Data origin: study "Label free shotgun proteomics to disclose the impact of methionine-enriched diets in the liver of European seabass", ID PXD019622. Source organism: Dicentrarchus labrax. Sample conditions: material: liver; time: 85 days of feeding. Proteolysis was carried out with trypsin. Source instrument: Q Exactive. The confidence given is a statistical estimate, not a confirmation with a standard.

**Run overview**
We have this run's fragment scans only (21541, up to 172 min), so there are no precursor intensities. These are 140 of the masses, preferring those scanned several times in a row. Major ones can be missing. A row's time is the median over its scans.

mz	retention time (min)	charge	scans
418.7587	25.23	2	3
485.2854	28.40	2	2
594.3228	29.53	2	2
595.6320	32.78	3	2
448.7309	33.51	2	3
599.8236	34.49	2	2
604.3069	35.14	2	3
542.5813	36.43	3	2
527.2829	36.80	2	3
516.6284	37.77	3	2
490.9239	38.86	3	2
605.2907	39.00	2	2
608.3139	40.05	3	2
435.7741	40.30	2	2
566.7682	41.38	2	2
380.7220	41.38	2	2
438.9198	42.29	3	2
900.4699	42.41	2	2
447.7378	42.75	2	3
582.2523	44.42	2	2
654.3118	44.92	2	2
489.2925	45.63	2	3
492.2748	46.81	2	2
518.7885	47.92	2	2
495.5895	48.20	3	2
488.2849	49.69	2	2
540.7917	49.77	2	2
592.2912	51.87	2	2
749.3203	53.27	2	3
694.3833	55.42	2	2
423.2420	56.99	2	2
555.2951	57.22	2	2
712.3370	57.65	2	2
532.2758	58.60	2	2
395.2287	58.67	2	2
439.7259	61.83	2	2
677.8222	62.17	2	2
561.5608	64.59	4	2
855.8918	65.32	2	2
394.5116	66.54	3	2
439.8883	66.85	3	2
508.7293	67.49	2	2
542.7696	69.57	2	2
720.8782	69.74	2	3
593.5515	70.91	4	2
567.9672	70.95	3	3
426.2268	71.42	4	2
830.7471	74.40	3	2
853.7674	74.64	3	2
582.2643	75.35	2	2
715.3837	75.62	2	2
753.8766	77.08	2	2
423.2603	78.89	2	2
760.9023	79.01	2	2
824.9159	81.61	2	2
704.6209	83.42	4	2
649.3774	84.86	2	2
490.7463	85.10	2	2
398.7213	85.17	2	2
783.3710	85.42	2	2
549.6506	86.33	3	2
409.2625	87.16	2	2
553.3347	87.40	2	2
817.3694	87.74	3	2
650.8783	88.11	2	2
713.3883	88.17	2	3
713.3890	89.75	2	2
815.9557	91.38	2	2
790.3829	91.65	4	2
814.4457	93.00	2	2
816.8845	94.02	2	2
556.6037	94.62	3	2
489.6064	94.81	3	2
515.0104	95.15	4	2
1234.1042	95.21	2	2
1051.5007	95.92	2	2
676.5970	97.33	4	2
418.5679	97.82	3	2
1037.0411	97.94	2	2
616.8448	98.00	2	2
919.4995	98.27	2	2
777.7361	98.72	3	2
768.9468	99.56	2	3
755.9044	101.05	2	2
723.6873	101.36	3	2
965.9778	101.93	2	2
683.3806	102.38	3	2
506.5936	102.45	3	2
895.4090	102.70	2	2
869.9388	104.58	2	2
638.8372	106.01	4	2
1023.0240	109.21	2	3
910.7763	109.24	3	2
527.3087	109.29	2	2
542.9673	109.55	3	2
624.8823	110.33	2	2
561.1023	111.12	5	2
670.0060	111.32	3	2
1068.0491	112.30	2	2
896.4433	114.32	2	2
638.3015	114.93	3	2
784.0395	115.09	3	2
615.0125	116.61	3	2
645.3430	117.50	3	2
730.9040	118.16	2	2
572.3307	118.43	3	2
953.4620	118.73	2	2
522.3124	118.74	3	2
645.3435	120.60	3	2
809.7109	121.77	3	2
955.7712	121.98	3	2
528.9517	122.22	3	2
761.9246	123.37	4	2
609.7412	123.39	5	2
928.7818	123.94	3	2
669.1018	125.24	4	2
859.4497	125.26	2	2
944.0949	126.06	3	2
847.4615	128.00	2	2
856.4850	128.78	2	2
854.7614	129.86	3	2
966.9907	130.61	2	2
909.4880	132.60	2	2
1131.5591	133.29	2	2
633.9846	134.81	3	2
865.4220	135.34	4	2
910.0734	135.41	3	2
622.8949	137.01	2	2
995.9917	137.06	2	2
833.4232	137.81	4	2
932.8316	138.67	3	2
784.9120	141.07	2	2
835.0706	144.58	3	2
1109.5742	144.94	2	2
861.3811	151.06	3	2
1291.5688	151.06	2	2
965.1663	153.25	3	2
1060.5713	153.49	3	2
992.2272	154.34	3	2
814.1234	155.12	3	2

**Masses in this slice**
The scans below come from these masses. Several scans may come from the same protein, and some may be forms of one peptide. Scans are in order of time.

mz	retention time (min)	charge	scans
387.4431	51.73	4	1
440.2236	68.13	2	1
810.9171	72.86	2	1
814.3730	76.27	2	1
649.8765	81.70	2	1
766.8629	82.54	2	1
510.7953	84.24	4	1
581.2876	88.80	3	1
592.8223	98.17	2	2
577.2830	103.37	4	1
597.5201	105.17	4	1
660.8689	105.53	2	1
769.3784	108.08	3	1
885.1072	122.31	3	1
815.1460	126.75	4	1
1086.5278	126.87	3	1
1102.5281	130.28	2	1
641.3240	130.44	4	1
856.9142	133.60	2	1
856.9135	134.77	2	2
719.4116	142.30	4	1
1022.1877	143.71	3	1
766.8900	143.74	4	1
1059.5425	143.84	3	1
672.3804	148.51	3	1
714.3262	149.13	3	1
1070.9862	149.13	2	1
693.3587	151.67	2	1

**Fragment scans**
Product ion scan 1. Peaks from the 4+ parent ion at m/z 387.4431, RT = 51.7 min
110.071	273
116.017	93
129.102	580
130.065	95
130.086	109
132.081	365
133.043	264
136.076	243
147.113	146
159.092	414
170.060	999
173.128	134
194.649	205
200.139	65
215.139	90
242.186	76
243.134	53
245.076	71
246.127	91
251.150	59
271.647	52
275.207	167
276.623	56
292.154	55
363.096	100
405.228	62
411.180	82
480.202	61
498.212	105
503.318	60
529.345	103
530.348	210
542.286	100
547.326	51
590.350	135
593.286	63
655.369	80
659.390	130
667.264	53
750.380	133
Potential peptides:
#1 WC(cam)LHSIC(cam)SDLKK - 99%
Source protein: Group XIIB secretory phospholipase A2-like protein (PLA2G12B, A0A172EAM2)
Marked peaks:
- 147.113: y_1
- 275.207: y_2
- 194.649: y_3^2+
- 503.318: y_4
- 590.350: y_5
- 750.380: y_6
- 129.102: y_1-H2O
- 130.086: y_1-NH3
- 363.096: int(C(cam)SD)
- 411.180: int(C(cam)LH)
- 498.212: int(C(cam)LHS)
- 110.071: Imm-H
- 133.043: Imm-C(cam)
- 159.092: Imm-W

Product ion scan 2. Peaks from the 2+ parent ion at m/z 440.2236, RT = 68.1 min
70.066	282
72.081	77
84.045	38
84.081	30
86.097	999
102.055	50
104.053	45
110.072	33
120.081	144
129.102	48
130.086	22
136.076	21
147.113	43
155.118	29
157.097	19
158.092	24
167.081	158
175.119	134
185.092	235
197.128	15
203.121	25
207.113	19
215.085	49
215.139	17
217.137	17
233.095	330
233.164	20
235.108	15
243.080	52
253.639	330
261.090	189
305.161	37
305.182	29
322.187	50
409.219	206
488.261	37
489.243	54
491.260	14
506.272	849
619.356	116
Potential peptides:
#1 EMLPSFR - 99%
Source protein: Complement component c3-1 (C3, F8R8R0)
Marked peaks:
- 175.119: y_1
- 322.187: y_2
- 409.219: y_3
- 506.272: y_4
- 253.639: y_4^2+
- 619.356: y_5
- 261.090: b_2
- 158.092: y_1-NH3
- 305.161: y_2-NH3
- 488.261: y_4-H2O
- 489.243: y_4-NH3
- 243.080: b_2-H2O
- 102.055: a_1
- 233.095: a_2
- 157.097: int(PS-CO)
- 167.081: int(PS-H2O)
- 185.092: int(PS)
- 207.113: int(SF-CO)
- 235.108: int(SF)
- 70.066: Imm-P
- 84.045: Imm-E-H2O
- 86.097: Imm-L/I
- 104.053: Imm-M
- 120.081: Imm-F

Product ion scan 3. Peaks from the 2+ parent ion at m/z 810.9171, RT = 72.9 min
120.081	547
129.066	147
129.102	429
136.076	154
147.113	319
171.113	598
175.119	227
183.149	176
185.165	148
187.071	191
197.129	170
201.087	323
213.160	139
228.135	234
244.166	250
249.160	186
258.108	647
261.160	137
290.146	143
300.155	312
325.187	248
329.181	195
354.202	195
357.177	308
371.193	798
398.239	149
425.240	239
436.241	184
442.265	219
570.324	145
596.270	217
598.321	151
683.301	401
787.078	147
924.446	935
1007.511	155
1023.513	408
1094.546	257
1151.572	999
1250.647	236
Potential peptides:
#1 LGEAVGAVLQSC(cam)TTSK - 99%
Source protein: D-3-phosphoglycerate dehydrogenase (A0A8C4IME7)
Marked peaks:
- 147.113: y_1
- 436.241: y_4
- 596.270: y_5
- 683.301: y_6
- 924.446: y_8
- 1023.513: y_9
- 1094.546: y_10
- 1151.572: y_11
- 1250.647: y_12
- 171.113: b_2
- 300.155: b_3
- 371.193: b_4
- 598.321: b_7
- 129.102: y_1-H2O
- 570.324: a_7
- 129.066: int(GA)
- 185.165: int(VL-CO)
- 187.071: int(GE)
- 201.087: int(EA)
- 213.160: int(VL)
- 228.135: int(AVG)
- 258.108: int(GEA)
- 329.181: int(LQS)
- 357.177: int(GEAV)

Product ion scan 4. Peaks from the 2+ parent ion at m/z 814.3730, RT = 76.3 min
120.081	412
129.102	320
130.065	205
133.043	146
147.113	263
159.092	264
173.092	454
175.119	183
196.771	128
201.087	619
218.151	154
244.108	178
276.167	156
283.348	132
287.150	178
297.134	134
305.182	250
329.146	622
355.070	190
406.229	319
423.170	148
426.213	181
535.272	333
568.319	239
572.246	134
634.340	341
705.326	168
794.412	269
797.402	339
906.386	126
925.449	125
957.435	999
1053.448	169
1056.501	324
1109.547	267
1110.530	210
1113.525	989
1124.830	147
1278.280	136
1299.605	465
Potential peptides:
#1 AEQWGVC(cam)YVETSAK - 99%
Source protein: a variant or close relative of small monomeric GTPase (ralba, A0A8C4NT86)
Marked peaks:
- 147.113: y_1
- 218.151: y_2
- 305.182: y_3
- 406.229: y_4
- 535.272: y_5
- 634.340: y_6
- 797.402: y_7
- 957.435: y_8
- 1056.501: y_9
- 1113.525: y_10
- 1299.605: y_11
- 201.087: b_2
- 329.146: b_3
- 572.246: b_5
- 129.102: y_1-H2O
- 705.326: y_12-H2O^2+
- 173.092: a_2
- 244.108: int(WG)
- 423.170: int(VC(cam)Y)
- 133.043: Imm-C(cam)
- 159.092: Imm-W

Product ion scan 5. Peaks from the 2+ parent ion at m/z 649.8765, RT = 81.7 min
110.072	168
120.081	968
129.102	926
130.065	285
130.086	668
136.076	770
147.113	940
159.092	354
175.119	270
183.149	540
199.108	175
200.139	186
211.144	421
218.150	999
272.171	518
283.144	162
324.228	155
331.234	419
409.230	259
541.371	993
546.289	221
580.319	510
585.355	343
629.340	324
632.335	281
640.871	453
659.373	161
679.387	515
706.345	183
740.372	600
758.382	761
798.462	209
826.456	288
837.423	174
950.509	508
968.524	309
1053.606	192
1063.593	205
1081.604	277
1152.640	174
Potential peptides:
#1 EPLFRDPLLAK - 98%
Source protein: 4-hydroxyphenylpyruvate dioxygenase (hpda, A0A8C4GVK9)
Marked peaks:
- 147.113: y_1
- 218.150: y_2
- 331.234: y_3
- 541.371: y_5
- 585.355: y_10^2+
- 758.382: b_6
- 968.524: b_8
- 1081.604: b_9
- 1152.640: b_10
- 129.102: y_1-H2O
- 130.086: y_1-NH3
- 200.139: y_2-H2O
- 740.372: b_6-H2O
- 837.423: b_7-H2O
- 950.509: b_8-H2O
- 1063.593: b_9-H2O
- 199.108: a_2
- 1053.606: a_9
- 640.871: precursor-H2O^2+
- 183.149: int(PL-CO)
- 211.144: int(PL)
- 324.228: int(PLL)
- 629.340: int(PLFRD)
- 120.081: Imm-F

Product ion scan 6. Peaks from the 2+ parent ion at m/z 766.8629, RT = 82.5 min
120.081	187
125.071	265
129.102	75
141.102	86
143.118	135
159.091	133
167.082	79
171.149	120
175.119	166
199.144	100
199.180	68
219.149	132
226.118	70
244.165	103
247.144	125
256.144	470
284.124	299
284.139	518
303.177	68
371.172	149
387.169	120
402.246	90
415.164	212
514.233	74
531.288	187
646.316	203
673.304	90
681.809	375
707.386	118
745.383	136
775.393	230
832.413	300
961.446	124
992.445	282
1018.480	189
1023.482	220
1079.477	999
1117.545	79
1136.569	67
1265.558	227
Potential peptides:
#1 GLPWSC(cam)SVDEVQR - 99%
Source protein: Heterogeneous nuclear ribonucleoprotein H1 (LOC127375018, A0A8P4FZN0)
Marked peaks:
- 175.119: y_1
- 303.177: y_2
- 402.246: y_3
- 531.288: y_4
- 646.316: y_5
- 745.383: y_6
- 832.413: y_7
- 992.445: y_8
- 1079.477: y_9
- 1265.558: y_10
- 681.809: y_11^2+
- 143.118: a_2
- 256.144: int(PW-CO)
- 284.139: int(PW)
- 371.172: int(PWS)
- 159.091: Imm-W

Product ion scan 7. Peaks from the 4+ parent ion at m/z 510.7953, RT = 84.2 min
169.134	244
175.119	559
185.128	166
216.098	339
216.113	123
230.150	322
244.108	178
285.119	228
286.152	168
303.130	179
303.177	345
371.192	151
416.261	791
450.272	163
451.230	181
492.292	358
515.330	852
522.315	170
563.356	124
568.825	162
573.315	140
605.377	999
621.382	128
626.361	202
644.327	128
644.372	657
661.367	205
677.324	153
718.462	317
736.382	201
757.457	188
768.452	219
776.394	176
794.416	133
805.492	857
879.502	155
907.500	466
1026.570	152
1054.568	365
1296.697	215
Potential peptides:
#1 TKPVQDRPTLFLEVIQR - 99%
Source protein: 4-hydroxyphenylpyruvate dioxygenase (hpda, A0A8C4GVK9)
Marked peaks:
- 175.119: y_1
- 303.177: y_2
- 416.261: y_3
- 515.330: y_4
- 644.372: y_5
- 757.457: y_6
- 230.150: b_2
- 568.825: b_10^2+
- 286.152: y_2-NH3
- 626.361: y_5-H2O

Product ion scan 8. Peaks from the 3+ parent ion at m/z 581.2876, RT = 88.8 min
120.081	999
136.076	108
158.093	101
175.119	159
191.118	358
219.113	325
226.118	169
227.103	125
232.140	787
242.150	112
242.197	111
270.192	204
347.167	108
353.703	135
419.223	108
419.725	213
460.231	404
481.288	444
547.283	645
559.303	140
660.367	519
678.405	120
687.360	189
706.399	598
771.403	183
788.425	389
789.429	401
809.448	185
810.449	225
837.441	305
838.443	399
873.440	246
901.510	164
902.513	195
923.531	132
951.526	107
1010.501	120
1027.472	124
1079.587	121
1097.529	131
Potential peptides:
#1 FASPELSHWQVPMGR - 99%
Source protein: Complement component c3-1 (C3, F8R8R0)
Marked peaks:
- 175.119: y_1
- 232.140: y_2
- 460.231: y_4
- 559.303: y_5
- 687.360: y_6
- 873.440: y_7
- 1010.501: y_8
- 1097.529: y_9
- 219.113: b_2
- 158.093: y_1-NH3
- 191.118: a_2
- 120.081: Imm-F

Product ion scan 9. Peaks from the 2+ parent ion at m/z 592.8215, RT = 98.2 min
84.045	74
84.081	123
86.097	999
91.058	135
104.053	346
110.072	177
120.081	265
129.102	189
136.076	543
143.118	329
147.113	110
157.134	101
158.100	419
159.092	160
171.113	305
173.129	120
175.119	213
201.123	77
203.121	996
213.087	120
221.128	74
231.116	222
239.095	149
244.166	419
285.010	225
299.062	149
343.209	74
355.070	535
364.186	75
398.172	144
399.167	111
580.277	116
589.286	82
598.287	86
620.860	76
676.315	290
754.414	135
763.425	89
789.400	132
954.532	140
Potential peptides:
#1 MVSLYYALPK - 90%
Source protein: Complement component c3-1 (C3, F8R8R0)
Marked peaks:
- 147.113: y_1
- 244.166: y_2
- 754.414: y_6
- 954.532: y_8
- 231.116: b_2
- 129.102: y_1-H2O
- 203.121: a_2
- 173.129: int(SL-CO)
- 201.123: int(SL)
- 364.186: int(SLY)
- 398.172: int(YYA)
- 84.081: Imm-K-NH3
- 86.097: Imm-L/I
- 104.053: Imm-M
- 136.076: Imm-Y

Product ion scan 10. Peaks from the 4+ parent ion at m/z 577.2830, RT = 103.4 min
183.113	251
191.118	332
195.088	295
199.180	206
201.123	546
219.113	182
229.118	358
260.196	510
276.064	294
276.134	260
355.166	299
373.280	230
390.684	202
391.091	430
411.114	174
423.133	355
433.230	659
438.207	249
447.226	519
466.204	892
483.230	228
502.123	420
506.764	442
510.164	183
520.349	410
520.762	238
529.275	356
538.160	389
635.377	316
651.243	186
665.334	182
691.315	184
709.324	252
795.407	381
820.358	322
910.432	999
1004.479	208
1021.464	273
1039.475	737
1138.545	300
Potential peptides:
#1 HGDGVKDIAFQVEDC(cam)DFIIK - 99%
Source protein: 4-hydroxyphenylpyruvate dioxygenase (hpda, A0A8C4GVK9)
Marked peaks:
- 260.196: y_2
- 373.280: y_3
- 520.349: y_4
- 635.377: y_5
- 795.407: y_6
- 910.432: y_7
- 1039.475: y_8
- 1138.545: y_9
- 195.088: b_2
- 466.204: b_5
- 709.324: b_7
- 355.166: b_7^2+
- 447.226: b_9^2+
- 520.762: b_10^2+
- 1021.464: y_8-H2O
- 691.315: b_7-H2O
- 438.207: a_5
- 191.118: int(AF-CO)
- 201.123: int(DI-CO)
- 219.113: int(AF)
- 229.118: int(DI)
- 276.064: int(DC(cam))
- 276.134: int(FQ)
- 391.091: int(DC(cam)D)
- 423.133: int(C(cam)DF)
- 538.160: int(DC(cam)DF)

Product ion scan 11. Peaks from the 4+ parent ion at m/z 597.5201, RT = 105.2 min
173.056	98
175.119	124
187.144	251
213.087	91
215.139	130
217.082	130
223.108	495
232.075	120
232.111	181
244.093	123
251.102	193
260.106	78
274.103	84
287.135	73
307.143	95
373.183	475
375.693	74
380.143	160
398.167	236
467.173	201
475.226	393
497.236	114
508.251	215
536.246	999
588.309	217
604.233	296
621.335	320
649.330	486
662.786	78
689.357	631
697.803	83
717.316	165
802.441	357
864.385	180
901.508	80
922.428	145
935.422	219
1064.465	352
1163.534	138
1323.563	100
Potential peptides:
#1 RSEYITDGAAC(cam)VEAFLHC(cam)C(cam)K - 99%
Source protein: Complement component c3-1 (C3, F8R8R0)
Marked peaks:
- 307.143: y_2
- 467.173: y_3
- 604.233: y_4
- 717.316: y_5
- 864.385: y_6
- 935.422: y_7
- 1064.465: y_8
- 1163.534: y_9
- 1323.563: y_10
- 697.803: y_11^2+
- 373.183: b_3
- 536.246: b_4
- 649.330: b_5
- 375.693: b_6^2+
- 922.428: b_8
- 497.236: b_9^2+
- 508.251: a_4
- 621.335: a_5
- 173.056: int(DG)
- 187.144: int(IT-CO)
- 215.139: int(IT)
- 217.082: int(SE)
- 232.075: int(AC(cam))
- 232.111: int(C(cam)V-CO)
- 244.093: int(DGA)
- 260.106: int(C(cam)V)
- 274.103: int(TDG)
- 380.143: int(SEY)

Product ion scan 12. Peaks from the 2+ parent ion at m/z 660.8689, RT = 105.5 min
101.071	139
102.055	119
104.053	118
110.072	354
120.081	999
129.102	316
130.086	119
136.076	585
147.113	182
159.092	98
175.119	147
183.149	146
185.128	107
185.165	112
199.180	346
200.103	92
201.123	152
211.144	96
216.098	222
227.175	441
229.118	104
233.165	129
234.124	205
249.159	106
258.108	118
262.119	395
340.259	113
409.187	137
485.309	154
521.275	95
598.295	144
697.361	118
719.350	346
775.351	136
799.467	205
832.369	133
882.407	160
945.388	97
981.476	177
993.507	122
Potential peptides:
#1 FNFILNSPIQK - 99%
Source protein: Complement component c3-1 (C3, F8R8R0)
Marked peaks:
- 147.113: y_1
- 485.309: y_4
- 799.467: y_7
- 262.119: b_2
- 409.187: b_3
- 129.102: y_1-H2O
- 130.086: y_1-NH3
- 234.124: a_2
- 101.071: Imm-Q
- 120.081: Imm-F

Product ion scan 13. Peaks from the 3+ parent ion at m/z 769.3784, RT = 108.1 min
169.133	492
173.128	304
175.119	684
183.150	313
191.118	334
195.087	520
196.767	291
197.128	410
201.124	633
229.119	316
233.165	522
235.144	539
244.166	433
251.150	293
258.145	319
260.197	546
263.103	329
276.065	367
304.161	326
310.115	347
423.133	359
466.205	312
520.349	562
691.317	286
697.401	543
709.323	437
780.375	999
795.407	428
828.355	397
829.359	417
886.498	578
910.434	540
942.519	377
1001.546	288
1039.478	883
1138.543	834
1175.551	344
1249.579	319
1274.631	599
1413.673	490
The same neutral mass as scan 10, at another charge, but 5 min later. Recurring here: that scan's b_5, b_7, y_2, y_4, y_6, y_7, y_8 and y_9.
Potential peptides:
#1 HGDGVKDIAFQVEDC(cam)DFIIK - 99%
Source protein: 4-hydroxyphenylpyruvate dioxygenase (hpda, A0A8C4GVK9)
Marked peaks:
- 260.197: y_2
- 520.349: y_4
- 795.407: y_6
- 910.434: y_7
- 1039.478: y_8
- 1138.543: y_9
- 1413.673: y_11
- 195.087: b_2
- 310.115: b_3
- 466.205: b_5
- 709.323: b_7
- 1249.579: y_10-NH3
- 691.317: b_7-H2O
- 423.133: int(C(cam)DF)

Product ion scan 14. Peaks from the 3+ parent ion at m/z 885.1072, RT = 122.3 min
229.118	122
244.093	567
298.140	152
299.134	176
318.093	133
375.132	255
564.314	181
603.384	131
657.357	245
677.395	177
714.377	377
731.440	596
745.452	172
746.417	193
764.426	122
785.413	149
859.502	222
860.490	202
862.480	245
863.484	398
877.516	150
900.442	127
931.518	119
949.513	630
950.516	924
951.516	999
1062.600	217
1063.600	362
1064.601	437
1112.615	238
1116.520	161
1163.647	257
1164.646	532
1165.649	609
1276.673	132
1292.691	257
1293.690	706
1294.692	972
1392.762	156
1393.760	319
Potential peptides:
#1 HVVEVLSLLSDDVETDDAGPGENLK with an M+2 precursor - 90%
Source protein: Tr-type G domain-containing protein (gspt1l, A0A8C4H2C1)
Marked peaks:
- 657.357: y_6
- 714.377: y_7
- 785.413: y_8
- 900.442: y_9
- 1116.520: y_11
- 564.314: b_5
- 677.395: b_6
- 764.426: b_7
- 877.516: b_8
- 746.417: b_7-H2O
- 859.502: b_8-H2O

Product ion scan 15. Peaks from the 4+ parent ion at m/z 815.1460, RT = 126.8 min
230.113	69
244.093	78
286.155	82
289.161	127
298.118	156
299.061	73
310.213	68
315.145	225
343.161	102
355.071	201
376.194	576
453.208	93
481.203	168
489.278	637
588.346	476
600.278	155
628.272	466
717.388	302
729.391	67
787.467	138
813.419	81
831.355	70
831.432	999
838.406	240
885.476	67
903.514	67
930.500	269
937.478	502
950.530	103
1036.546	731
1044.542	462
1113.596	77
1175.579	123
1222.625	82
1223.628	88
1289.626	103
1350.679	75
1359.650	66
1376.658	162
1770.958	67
Potential peptides:
#1 LDDHFPLVVWQTGSGTQSNMNVNEVISNR - 99%
Source protein: Fumarate hydratase, mitochondrial (fh, A0A8P4K5Y6)
Marked peaks:
- 289.161: y_2
- 376.194: y_3
- 489.278: y_4
- 588.346: y_5
- 717.388: y_6
- 831.432: y_7
- 930.500: y_8
- 1044.542: y_9
- 1175.579: y_10
- 1289.626: y_11
- 1376.658: y_12
- 481.203: b_4
- 628.272: b_5
- 838.406: b_7
- 937.478: b_8
- 1036.546: b_9
- 1222.625: b_10
- 1350.679: b_11
- 813.419: y_7-H2O
- 453.208: a_4
- 600.278: a_5
- 230.113: int(QT)
- 244.093: int(NE)
- 286.155: int(VW)
- 310.213: int(PLV)
- 315.145: int(WQ)
- 343.161: int(VNE)
- 1223.628: b_10 iso1

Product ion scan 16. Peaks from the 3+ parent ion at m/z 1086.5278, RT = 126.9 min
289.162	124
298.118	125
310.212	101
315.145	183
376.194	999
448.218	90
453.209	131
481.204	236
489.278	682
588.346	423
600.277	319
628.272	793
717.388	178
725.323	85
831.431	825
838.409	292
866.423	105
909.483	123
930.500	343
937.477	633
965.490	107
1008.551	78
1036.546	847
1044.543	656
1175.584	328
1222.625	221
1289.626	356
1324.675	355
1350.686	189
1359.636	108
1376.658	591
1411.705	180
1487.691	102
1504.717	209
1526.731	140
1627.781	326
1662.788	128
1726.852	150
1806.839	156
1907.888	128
Same neutral mass as scan 15, in a different charge state and at about the same time. Recurring here: that scan's y_5, y_6, y_7, y_8, y_9, y_10, y_11 and y_12.
Potential peptides:
#1 LDDHFPLVVWQTGSGTQSNMNVNEVISNR - 99%
Source protein: Fumarate hydratase, mitochondrial (fh, A0A8P4K5Y6)
Marked peaks:
- 289.162: y_2
- 376.194: y_3
- 489.278: y_4
- 588.346: y_5
- 717.388: y_6
- 831.431: y_7
- 930.500: y_8
- 1044.543: y_9
- 1175.584: y_10
- 1289.626: y_11
- 1376.658: y_12
- 1504.717: y_13
- 1662.788: y_15
- 1806.839: y_17
- 1907.888: y_18
- 481.204: b_4
- 628.272: b_5
- 725.323: b_6
- 838.409: b_7
- 937.477: b_8
- 1036.546: b_9
- 1222.625: b_10
- 1350.686: b_11
- 1359.636: y_12-NH3
- 1487.691: y_13-NH3
- 453.209: a_4
- 600.277: a_5
- 909.483: a_8
- 1008.551: a_9
- 310.212: int(PLV)
- 315.145: int(WQ)

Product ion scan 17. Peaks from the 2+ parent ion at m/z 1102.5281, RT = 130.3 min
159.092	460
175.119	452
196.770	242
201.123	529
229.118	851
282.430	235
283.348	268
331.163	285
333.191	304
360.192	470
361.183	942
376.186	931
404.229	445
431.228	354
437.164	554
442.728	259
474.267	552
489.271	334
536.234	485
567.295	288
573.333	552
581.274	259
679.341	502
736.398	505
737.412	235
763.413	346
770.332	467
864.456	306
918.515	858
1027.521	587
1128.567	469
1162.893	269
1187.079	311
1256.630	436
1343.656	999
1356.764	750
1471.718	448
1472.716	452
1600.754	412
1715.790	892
Potential peptides:
#1 DIFIDEQSQTYQYVLGER - 99%
Source protein: Complement component c3-1 (C3, F8R8R0)
Marked peaks:
- 175.119: y_1
- 361.183: y_3
- 474.267: y_4
- 573.333: y_5
- 736.398: y_6
- 864.456: y_7
- 1027.521: y_8
- 1128.567: y_9
- 1256.630: y_10
- 1343.656: y_11
- 1471.718: y_12
- 1600.754: y_13
- 1715.790: y_14
- 229.118: b_2
- 376.186: b_3
- 489.271: b_4
- 201.123: a_2
- 1472.716: y_12 iso1

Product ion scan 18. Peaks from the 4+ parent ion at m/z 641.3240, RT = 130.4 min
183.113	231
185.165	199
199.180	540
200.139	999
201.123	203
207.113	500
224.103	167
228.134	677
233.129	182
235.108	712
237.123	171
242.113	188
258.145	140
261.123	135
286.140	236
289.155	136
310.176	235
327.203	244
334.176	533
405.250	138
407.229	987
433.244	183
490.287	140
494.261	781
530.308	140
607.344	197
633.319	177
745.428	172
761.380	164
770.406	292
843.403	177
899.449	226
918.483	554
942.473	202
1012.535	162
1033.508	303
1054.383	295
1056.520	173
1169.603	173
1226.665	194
Potential peptides:
#1 YAVVQTYGDTTHTLIEYLSPYK - 99%
Source protein: 4-hydroxyphenylpyruvate dioxygenase (hpda, A0A8C4GVK9)
Marked peaks:
- 310.176: y_2
- 407.229: y_3
- 494.261: y_4
- 607.344: y_5
- 770.406: y_6
- 899.449: y_7
- 1012.535: y_8
- 1226.665: y_10
- 235.108: b_2
- 334.176: b_3
- 433.244: b_4
- 1056.520: y_18-H2O^2+
- 207.113: a_2
- 405.250: a_4
- 183.113: int(LS-H2O)
- 200.139: int(VQ-CO)
- 201.123: int(LS)
- 228.134: int(VQ)
- 233.129: int(PY-CO)
- 261.123: int(PY)
- 327.203: int(VVQ)

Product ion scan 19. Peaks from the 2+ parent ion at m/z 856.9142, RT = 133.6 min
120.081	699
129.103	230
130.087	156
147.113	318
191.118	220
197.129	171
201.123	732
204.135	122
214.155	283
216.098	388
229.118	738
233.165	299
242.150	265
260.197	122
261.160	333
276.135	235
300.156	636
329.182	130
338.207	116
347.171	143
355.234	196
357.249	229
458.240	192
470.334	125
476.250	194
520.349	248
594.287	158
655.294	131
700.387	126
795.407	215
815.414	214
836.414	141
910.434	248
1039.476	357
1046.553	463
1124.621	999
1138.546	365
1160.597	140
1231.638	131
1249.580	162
Compared with scan 10, the neutral mass is about 593.29 Da lighter. Shared peaks include that scan's y_2, y_4, y_6, y_7, y_8 and y_9.
Potential peptides:
#1 DIAFQVEDC(cam)DFIIK - 99%
Source protein: 4-hydroxyphenylpyruvate dioxygenase (hpda, A0A8C4GVK9)
Marked peaks:
- 147.113: y_1
- 260.197: y_2
- 520.349: y_4
- 795.407: y_6
- 910.434: y_7
- 1039.476: y_8
- 1138.546: y_9
- 229.118: b_2
- 300.156: b_3
- 129.103: y_1-H2O
- 130.087: y_1-NH3
- 1249.580: y_10-NH3
- 201.123: a_2
- 233.165: int(FI-CO)
- 261.160: int(FI)
- 276.135: int(FQ)
- 347.171: int(AFQ)
- 120.081: Imm-F

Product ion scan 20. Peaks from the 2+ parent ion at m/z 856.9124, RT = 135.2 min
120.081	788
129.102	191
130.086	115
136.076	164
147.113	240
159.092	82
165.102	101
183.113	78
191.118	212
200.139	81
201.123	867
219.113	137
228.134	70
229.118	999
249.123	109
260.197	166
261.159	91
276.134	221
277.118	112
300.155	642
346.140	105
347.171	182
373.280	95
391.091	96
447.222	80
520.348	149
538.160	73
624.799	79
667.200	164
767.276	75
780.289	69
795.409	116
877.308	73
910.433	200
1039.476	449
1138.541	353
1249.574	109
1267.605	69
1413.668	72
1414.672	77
Same precursor as scan 19, but 2 min later. Recurring here: scan 19's b_3, y_1, y_2, y_4, y_6, y_7, y_8 and y_9.
Potential peptides:
#1 DIAFQVEDC(cam)DFIIK - 99%
Source protein: 4-hydroxyphenylpyruvate dioxygenase (hpda, A0A8C4GVK9)
Marked peaks:
- 147.113: y_1
- 260.197: y_2
- 373.280: y_3
- 520.348: y_4
- 795.409: y_6
- 910.433: y_7
- 1039.476: y_8
- 1138.541: y_9
- 1413.668: y_11
- 229.118: b_2
- 300.155: b_3
- 447.222: b_4
- 129.102: y_1-H2O
- 130.086: y_1-NH3
- 1249.574: y_10-NH3
- 624.799: y_10-H2O^2+
- 201.123: a_2
- 191.118: int(AF-CO)
- 200.139: int(QV-CO)
- 219.113: int(AF)
- 228.134: int(QV)
- 261.159: int(FI)
- 276.134: int(FQ)
- 347.171: int(AFQ)
- 391.091: int(DC(cam)D)
- 538.160: int(DC(cam)DF)
- 120.081: Imm-F
- 1414.672: y_11 iso1

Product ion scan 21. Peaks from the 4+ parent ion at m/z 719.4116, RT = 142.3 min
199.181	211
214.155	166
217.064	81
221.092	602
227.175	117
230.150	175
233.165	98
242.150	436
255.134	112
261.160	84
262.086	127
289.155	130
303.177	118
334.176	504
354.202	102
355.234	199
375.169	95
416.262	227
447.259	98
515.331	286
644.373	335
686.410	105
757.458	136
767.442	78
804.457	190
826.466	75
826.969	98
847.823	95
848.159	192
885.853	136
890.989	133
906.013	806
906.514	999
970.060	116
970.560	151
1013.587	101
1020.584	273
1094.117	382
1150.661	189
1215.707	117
Relative to scan 7, the neutral mass is about 834.47 Da heavier. Recurring here: that scan's y_2, y_3, y_4, y_5 and y_6.
Potential peptides:
#1 GYLLQIFTKPVQDRPTLFLEVIQR - 99%
Source protein: 4-hydroxyphenylpyruvate dioxygenase (hpda, A0A8C4GVK9)
Marked peaks:
- 303.177: y_2
- 416.262: y_3
- 515.331: y_4
- 644.373: y_5
- 757.458: y_6
- 1215.707: y_10
- 686.410: y_11^2+
- 906.013: y_15^2+
- 970.060: y_16^2+
- 1020.584: y_17^2+
- 1094.117: y_18^2+
- 1150.661: y_19^2+
- 767.442: y_19^3+
- 847.823: y_21^3+
- 221.092: b_2
- 334.176: b_3
- 447.259: b_4
- 199.181: int(LL-CO)
- 214.155: int(LQ-CO)
- 227.175: int(LL)
- 230.150: int(TK)
- 233.165: int(IF-CO)
- 242.150: int(LQ)
- 261.160: int(IF)
- 355.234: int(LLQ)
- 848.159: y_21^3+ iso1
- 906.514: y_15^2+ iso1
- 970.560: y_16^2+ iso1

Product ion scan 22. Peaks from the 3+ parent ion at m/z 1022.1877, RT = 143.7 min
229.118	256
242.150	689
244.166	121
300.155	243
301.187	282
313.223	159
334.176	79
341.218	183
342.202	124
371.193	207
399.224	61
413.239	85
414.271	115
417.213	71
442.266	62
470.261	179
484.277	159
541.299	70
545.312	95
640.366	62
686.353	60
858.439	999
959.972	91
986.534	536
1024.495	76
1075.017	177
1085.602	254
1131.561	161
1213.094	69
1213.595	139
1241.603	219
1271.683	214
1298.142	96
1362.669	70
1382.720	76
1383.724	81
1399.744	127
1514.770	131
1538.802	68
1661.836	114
Potential peptides:
#1 AVAVELGYLTEEQFDQWVKPSEMLGPK - 99%
Source protein: Fumarate hydratase, mitochondrial (fh, A0A8P4K5Y6)
Marked peaks:
- 244.166: y_2
- 301.187: y_3
- 414.271: y_4
- 545.312: y_5
- 858.439: y_8
- 986.534: y_9
- 1085.602: y_10
- 1271.683: y_11
- 1399.744: y_12
- 1514.770: y_13
- 1661.836: y_14
- 959.972: y_16^2+
- 1024.495: y_17^2+
- 1075.017: y_18^2+
- 1131.561: y_19^2+
- 1213.094: y_20^2+
- 1241.603: y_21^2+
- 1298.142: y_22^2+
- 1362.669: y_23^2+
- 242.150: b_3
- 341.218: b_4
- 470.261: b_5
- 640.366: b_7
- 1382.720: y_12-NH3
- 313.223: a_4
- 442.266: a_5
- 229.118: int(VE)
- 300.155: int(AVE)
- 334.176: int(LGY)
- 342.202: int(VEL)
- 399.224: int(VAVE)
- 413.239: int(AVEL)
- 1213.595: y_20^2+ iso1
- 1383.724: y_12-NH3 iso1

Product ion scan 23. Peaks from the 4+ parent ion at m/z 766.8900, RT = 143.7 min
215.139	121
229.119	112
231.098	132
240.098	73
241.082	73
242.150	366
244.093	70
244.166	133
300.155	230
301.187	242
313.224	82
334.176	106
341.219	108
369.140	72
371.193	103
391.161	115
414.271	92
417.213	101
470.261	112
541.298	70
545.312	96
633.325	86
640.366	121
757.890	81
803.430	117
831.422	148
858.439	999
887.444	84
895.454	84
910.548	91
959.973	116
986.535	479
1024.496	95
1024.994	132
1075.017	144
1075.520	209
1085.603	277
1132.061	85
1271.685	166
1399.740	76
The same neutral mass as scan 22, in a different charge state and at about the same time. The peaks in common include that scan's y_8, y_9, y_10, y_11, y_12, y_16^2+, y_17^2+ and y_18^2+.
Potential peptides:
#1 AVAVELGYLTEEQFDQWVKPSEMLGPK - 99%
Source protein: Fumarate hydratase, mitochondrial (fh, A0A8P4K5Y6)
Marked peaks:
- 244.166: y_2
- 301.187: y_3
- 414.271: y_4
- 545.312: y_5
- 858.439: y_8
- 986.535: y_9
- 1085.603: y_10
- 1271.685: y_11
- 1399.740: y_12
- 757.890: y_13^2+
- 831.422: y_14^2+
- 895.454: y_15^2+
- 959.973: y_16^2+
- 1024.496: y_17^2+
- 1075.017: y_18^2+
- 242.150: b_3
- 341.219: b_4
- 470.261: b_5
- 640.366: b_7
- 803.430: b_8
- 313.224: a_4
- 215.139: int(LT)
- 229.119: int(VE)
- 231.098: int(TE)
- 244.093: int(DQ)
- 300.155: int(AVE)
- 334.176: int(LGY)
- 391.161: int(QFD)
- 1024.994: y_17^2+ iso1
- 1075.520: y_18^2+ iso1

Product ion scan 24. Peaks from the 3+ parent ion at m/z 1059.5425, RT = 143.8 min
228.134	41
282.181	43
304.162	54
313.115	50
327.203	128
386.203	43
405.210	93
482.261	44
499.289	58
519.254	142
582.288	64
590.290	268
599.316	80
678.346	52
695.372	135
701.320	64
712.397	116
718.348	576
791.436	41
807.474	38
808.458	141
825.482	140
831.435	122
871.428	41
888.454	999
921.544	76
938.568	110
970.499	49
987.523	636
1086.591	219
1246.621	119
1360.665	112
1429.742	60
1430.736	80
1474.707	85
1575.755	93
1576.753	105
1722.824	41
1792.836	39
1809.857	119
Potential peptides:
#1 NVLNSALLLGDASVSFTNNC(cam)VVGIQANTER - 99%
Source protein: Fumarate hydratase, mitochondrial (fh, A0A8P4K5Y6)
Marked peaks:
- 304.162: y_2
- 405.210: y_3
- 519.254: y_4
- 590.290: y_5
- 718.348: y_6
- 831.435: y_7
- 888.454: y_8
- 987.523: y_9
- 1086.591: y_10
- 1246.621: y_11
- 1360.665: y_12
- 1474.707: y_13
- 1575.755: y_14
- 1722.824: y_15
- 1809.857: y_16
- 327.203: b_3
- 599.316: b_6
- 712.397: b_7
- 825.482: b_8
- 938.568: b_9
- 701.320: y_6-NH3
- 871.428: y_8-NH3
- 970.499: y_9-NH3
- 1792.836: y_16-NH3
- 582.288: b_6-NH3
- 695.372: b_7-NH3
- 807.474: b_8-H2O
- 808.458: b_8-NH3
- 921.544: b_9-NH3
- 228.134: int(LN)
- 386.203: int(LNSA)
- 1576.753: y_14 iso1

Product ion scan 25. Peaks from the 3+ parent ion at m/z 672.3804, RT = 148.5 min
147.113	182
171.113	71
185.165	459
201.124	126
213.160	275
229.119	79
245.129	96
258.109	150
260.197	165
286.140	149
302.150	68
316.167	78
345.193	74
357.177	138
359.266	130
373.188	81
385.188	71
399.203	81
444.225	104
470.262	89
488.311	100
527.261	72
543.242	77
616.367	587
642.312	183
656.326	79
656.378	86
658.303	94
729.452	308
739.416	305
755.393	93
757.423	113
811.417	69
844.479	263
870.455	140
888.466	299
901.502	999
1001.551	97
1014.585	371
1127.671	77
Potential peptides:
#1 VLAGPFATMILGDLGAEVIK - 99%
Source protein: Succinyl-CoA:glutarate-CoA transferase (A0A8P4KE30)
Marked peaks:
- 147.113: y_1
- 260.197: y_2
- 359.266: y_3
- 488.311: y_4
- 616.367: y_6
- 729.452: y_7
- 844.479: y_8
- 901.502: y_9
- 1014.585: y_10
- 1127.671: y_11
- 213.160: b_2
- 656.378: b_7
- 757.423: b_8
- 888.466: b_9
- 1001.551: b_10
- 739.416: b_8-H2O
- 870.455: b_9-H2O
- 185.165: a_2
- 171.113: int(LG)
- 201.124: int(DL-CO)
- 229.119: int(DL)
- 245.129: int(PF)
- 258.109: int(GAE)
- 286.140: int(LGD)
- 302.150: int(GPF)
- 316.167: int(PFA)
- 357.177: int(DLGA)
- 373.188: int(AGPF)

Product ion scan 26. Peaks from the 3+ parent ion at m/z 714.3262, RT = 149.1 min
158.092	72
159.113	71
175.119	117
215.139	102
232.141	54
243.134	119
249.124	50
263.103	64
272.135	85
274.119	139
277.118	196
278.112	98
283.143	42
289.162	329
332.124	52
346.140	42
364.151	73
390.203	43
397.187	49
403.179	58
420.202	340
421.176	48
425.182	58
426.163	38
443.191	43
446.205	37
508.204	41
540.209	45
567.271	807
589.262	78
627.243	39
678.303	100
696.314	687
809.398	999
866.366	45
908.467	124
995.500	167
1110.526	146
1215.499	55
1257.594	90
Potential peptides:
#1 GSFESVGGYFDSVLEFMGGR - 99%
Source protein: Group XIIB secretory phospholipase A2-like protein (PLA2G12B, A0A172EAM2)
Marked peaks:
- 175.119: y_1
- 232.141: y_2
- 289.162: y_3
- 420.202: y_4
- 567.271: y_5
- 696.314: y_6
- 809.398: y_7
- 908.467: y_8
- 995.500: y_9
- 1110.526: y_10
- 1257.594: y_11
- 421.176: b_4
- 508.204: b_5
- 158.092: y_1-NH3
- 272.135: y_3-NH3
- 403.179: y_4-NH3
- 678.303: y_6-H2O
- 274.119: b_3-H2O
- 589.262: b_6-H2O
- 866.366: b_9-H2O
- 1215.499: b_12-H2O
- 215.139: int(LE-CO)
- 243.134: int(LE)
- 249.124: int(FE-CO)
- 263.103: int(FD)
- 277.118: int(FE)
- 278.112: int(GGY)
- 346.140: int(SFE-H2O)
- 364.151: int(SFE)
- 390.203: int(LEF)
- 425.182: int(GGYF)

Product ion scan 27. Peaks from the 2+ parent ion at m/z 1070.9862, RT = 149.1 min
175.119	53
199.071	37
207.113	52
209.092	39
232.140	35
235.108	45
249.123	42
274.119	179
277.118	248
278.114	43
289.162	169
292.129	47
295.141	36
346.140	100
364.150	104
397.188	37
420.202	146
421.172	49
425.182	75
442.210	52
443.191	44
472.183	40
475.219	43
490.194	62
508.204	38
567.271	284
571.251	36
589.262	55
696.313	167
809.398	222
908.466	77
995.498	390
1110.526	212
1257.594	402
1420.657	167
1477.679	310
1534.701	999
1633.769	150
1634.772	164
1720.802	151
The same neutral mass as scan 26, at another charge and at about the same time. Shared peaks include scan 26's y_4, y_5, y_6, y_7, y_8, y_9, y_10 and y_11.
Potential peptides:
#1 GSFESVGGYFDSVLEFMGGR - 99%
Source protein: Group XIIB secretory phospholipase A2-like protein (PLA2G12B, A0A172EAM2)
Marked peaks:
- 175.119: y_1
- 232.140: y_2
- 289.162: y_3
- 420.202: y_4
- 567.271: y_5
- 696.313: y_6
- 809.398: y_7
- 908.466: y_8
- 995.498: y_9
- 1110.526: y_10
- 1257.594: y_11
- 1420.657: y_12
- 1477.679: y_13
- 1534.701: y_14
- 1633.769: y_15
- 1720.802: y_16
- 292.129: b_3
- 421.172: b_4
- 508.204: b_5
- 274.119: b_3-H2O
- 490.194: b_5-H2O
- 589.262: b_6-H2O
- 207.113: int(SF-CO)
- 235.108: int(SF)
- 249.123: int(FE-CO)
- 277.118: int(FE)
- 278.114: int(GGY)
- 346.140: int(SFE-H2O)
- 364.150: int(SFE)
- 425.182: int(GGYF)
- 1634.772: y_15 iso1

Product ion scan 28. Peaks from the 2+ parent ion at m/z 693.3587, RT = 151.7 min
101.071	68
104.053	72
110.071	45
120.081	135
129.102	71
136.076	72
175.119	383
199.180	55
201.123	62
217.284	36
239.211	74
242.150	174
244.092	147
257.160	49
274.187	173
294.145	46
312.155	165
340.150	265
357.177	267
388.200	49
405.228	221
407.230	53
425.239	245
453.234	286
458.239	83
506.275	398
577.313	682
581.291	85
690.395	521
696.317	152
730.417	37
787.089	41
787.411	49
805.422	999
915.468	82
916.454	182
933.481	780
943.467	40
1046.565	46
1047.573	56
Potential peptides:
#1 (pyro)-QDIIQDLATMVR - 99%
Source protein: Protein argonaute-2 (AGO2, A0A8C4ENB0)
Marked peaks:
- 175.119: y_1
- 274.187: y_2
- 405.228: y_3
- 506.275: y_4
- 577.313: y_5
- 690.395: y_6
- 805.422: y_7
- 933.481: y_8
- 1046.565: y_9
- 340.150: b_3
- 453.234: b_4
- 581.291: b_5
- 696.317: b_6
- 257.160: y_2-NH3
- 388.200: y_3-NH3
- 787.411: y_7-H2O
- 915.468: y_8-H2O
- 916.454: y_8-NH3
- 458.239: y_8-H2O^2+
- 312.155: a_3
- 425.239: a_4
- 242.150: int(IQ)
- 244.092: int(QD)
- 357.177: int(IQD)
- 101.071: Imm-Q
- 104.053: Imm-M
- 1047.573: y_9 iso1

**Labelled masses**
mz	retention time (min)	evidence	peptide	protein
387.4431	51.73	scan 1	WC(cam)LHSIC(cam)SDLKK	PLA2G12B
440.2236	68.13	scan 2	EMLPSFR	Complement component c3-1 (F8R8R0)
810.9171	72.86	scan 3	LGEAVGAVLQSC(cam)TTSK	D-3-phosphoglycerate dehydrogenase (A0A8C4IME7)
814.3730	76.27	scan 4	AEQWGVC(cam)YVETSAK	a variant or close relative of ralba
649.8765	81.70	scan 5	EPLFRDPLLAK	hpda
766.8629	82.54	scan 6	GLPWSC(cam)SVDEVQR	Heterogeneous nuclear ribonucleoprotein H1 (A0A8P4FZN0)
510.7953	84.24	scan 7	TKPVQDRPTLFLEVIQR	hpda
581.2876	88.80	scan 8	FASPELSHWQVPMGR	Complement component c3-1 (F8R8R0)
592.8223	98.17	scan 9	MVSLYYALPK	Complement component c3-1 (F8R8R0)
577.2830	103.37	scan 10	HGDGVKDIAFQVEDC(cam)DFIIK	hpda
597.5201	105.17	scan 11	RSEYITDGAAC(cam)VEAFLHC(cam)C(cam)K	Complement component c3-1 (F8R8R0)
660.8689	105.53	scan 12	FNFILNSPIQK	Complement component c3-1 (F8R8R0)
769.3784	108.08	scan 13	HGDGVKDIAFQVEDC(cam)DFIIK	hpda
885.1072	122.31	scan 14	HVVEVLSLLSDDVETDDAGPGENLK with an M+2 precursor	gspt1l
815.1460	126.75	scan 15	LDDHFPLVVWQTGSGTQSNMNVNEVISNR	Fumarate hydratase, mitochondrial (A0A8P4K5Y6)
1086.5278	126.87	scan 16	LDDHFPLVVWQTGSGTQSNMNVNEVISNR	Fumarate hydratase, mitochondrial (A0A8P4K5Y6)
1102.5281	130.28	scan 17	DIFIDEQSQTYQYVLGER	Complement component c3-1 (F8R8R0)
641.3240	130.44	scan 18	YAVVQTYGDTTHTLIEYLSPYK	hpda
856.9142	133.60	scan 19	DIAFQVEDC(cam)DFIIK	hpda
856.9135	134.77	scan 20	DIAFQVEDC(cam)DFIIK	hpda
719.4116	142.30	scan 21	GYLLQIFTKPVQDRPTLFLEVIQR	hpda
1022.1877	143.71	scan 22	AVAVELGYLTEEQFDQWVKPSEMLGPK	Fumarate hydratase, mitochondrial (A0A8P4K5Y6)
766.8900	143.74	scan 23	AVAVELGYLTEEQFDQWVKPSEMLGPK	Fumarate hydratase, mitochondrial (A0A8P4K5Y6)
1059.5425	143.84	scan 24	NVLNSALLLGDASVSFTNNC(cam)VVGIQANTER	Fumarate hydratase, mitochondrial (A0A8P4K5Y6)
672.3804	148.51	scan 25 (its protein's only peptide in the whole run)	VLAGPFATMILGDLGAEVIK	Succinyl-CoA:glutarate-CoA transferase (A0A8P4KE30) (rests on one peptide)
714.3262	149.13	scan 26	GSFESVGGYFDSVLEFMGGR	PLA2G12B
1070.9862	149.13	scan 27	GSFESVGGYFDSVLEFMGGR	PLA2G12B
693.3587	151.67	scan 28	(pyro)-QDIIQDLATMVR	AGO2

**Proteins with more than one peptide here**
- Scans 1, 26 and 27: 2 peptides of Group XIIB secretory phospholipase A2-like protein (PLA2G12B, A0A172EAM2). These scans cover residues 59-78 and 153-164 of its 212 residues.
- Scans 2, 8, 9, 11, 12 and 17: 6 peptides of Complement component c3-1 (C3, F8R8R0). These scans cover residues 474-484, 519-525, 700-719, 1200-1214, 1332-1341 and 1598-1615 of its 1653 residues.
- Scans 5, 7, 10, 13, 18, 19, 20 and 21: 6 peptides of 4-hydroxyphenylpyruvate dioxygenase (hpda, A0A8C4GVK9). These scans cover residues 89-108, 133-154, 163-173 and 331-354 of its 398 residues.
- Scans 15, 16, 22, 23 and 24: 3 peptides of Fumarate hydratase, mitochondrial (fh, A0A8P4K5Y6). These scans cover residues 121-149, 404-433 and 473-499 of its 499 residues.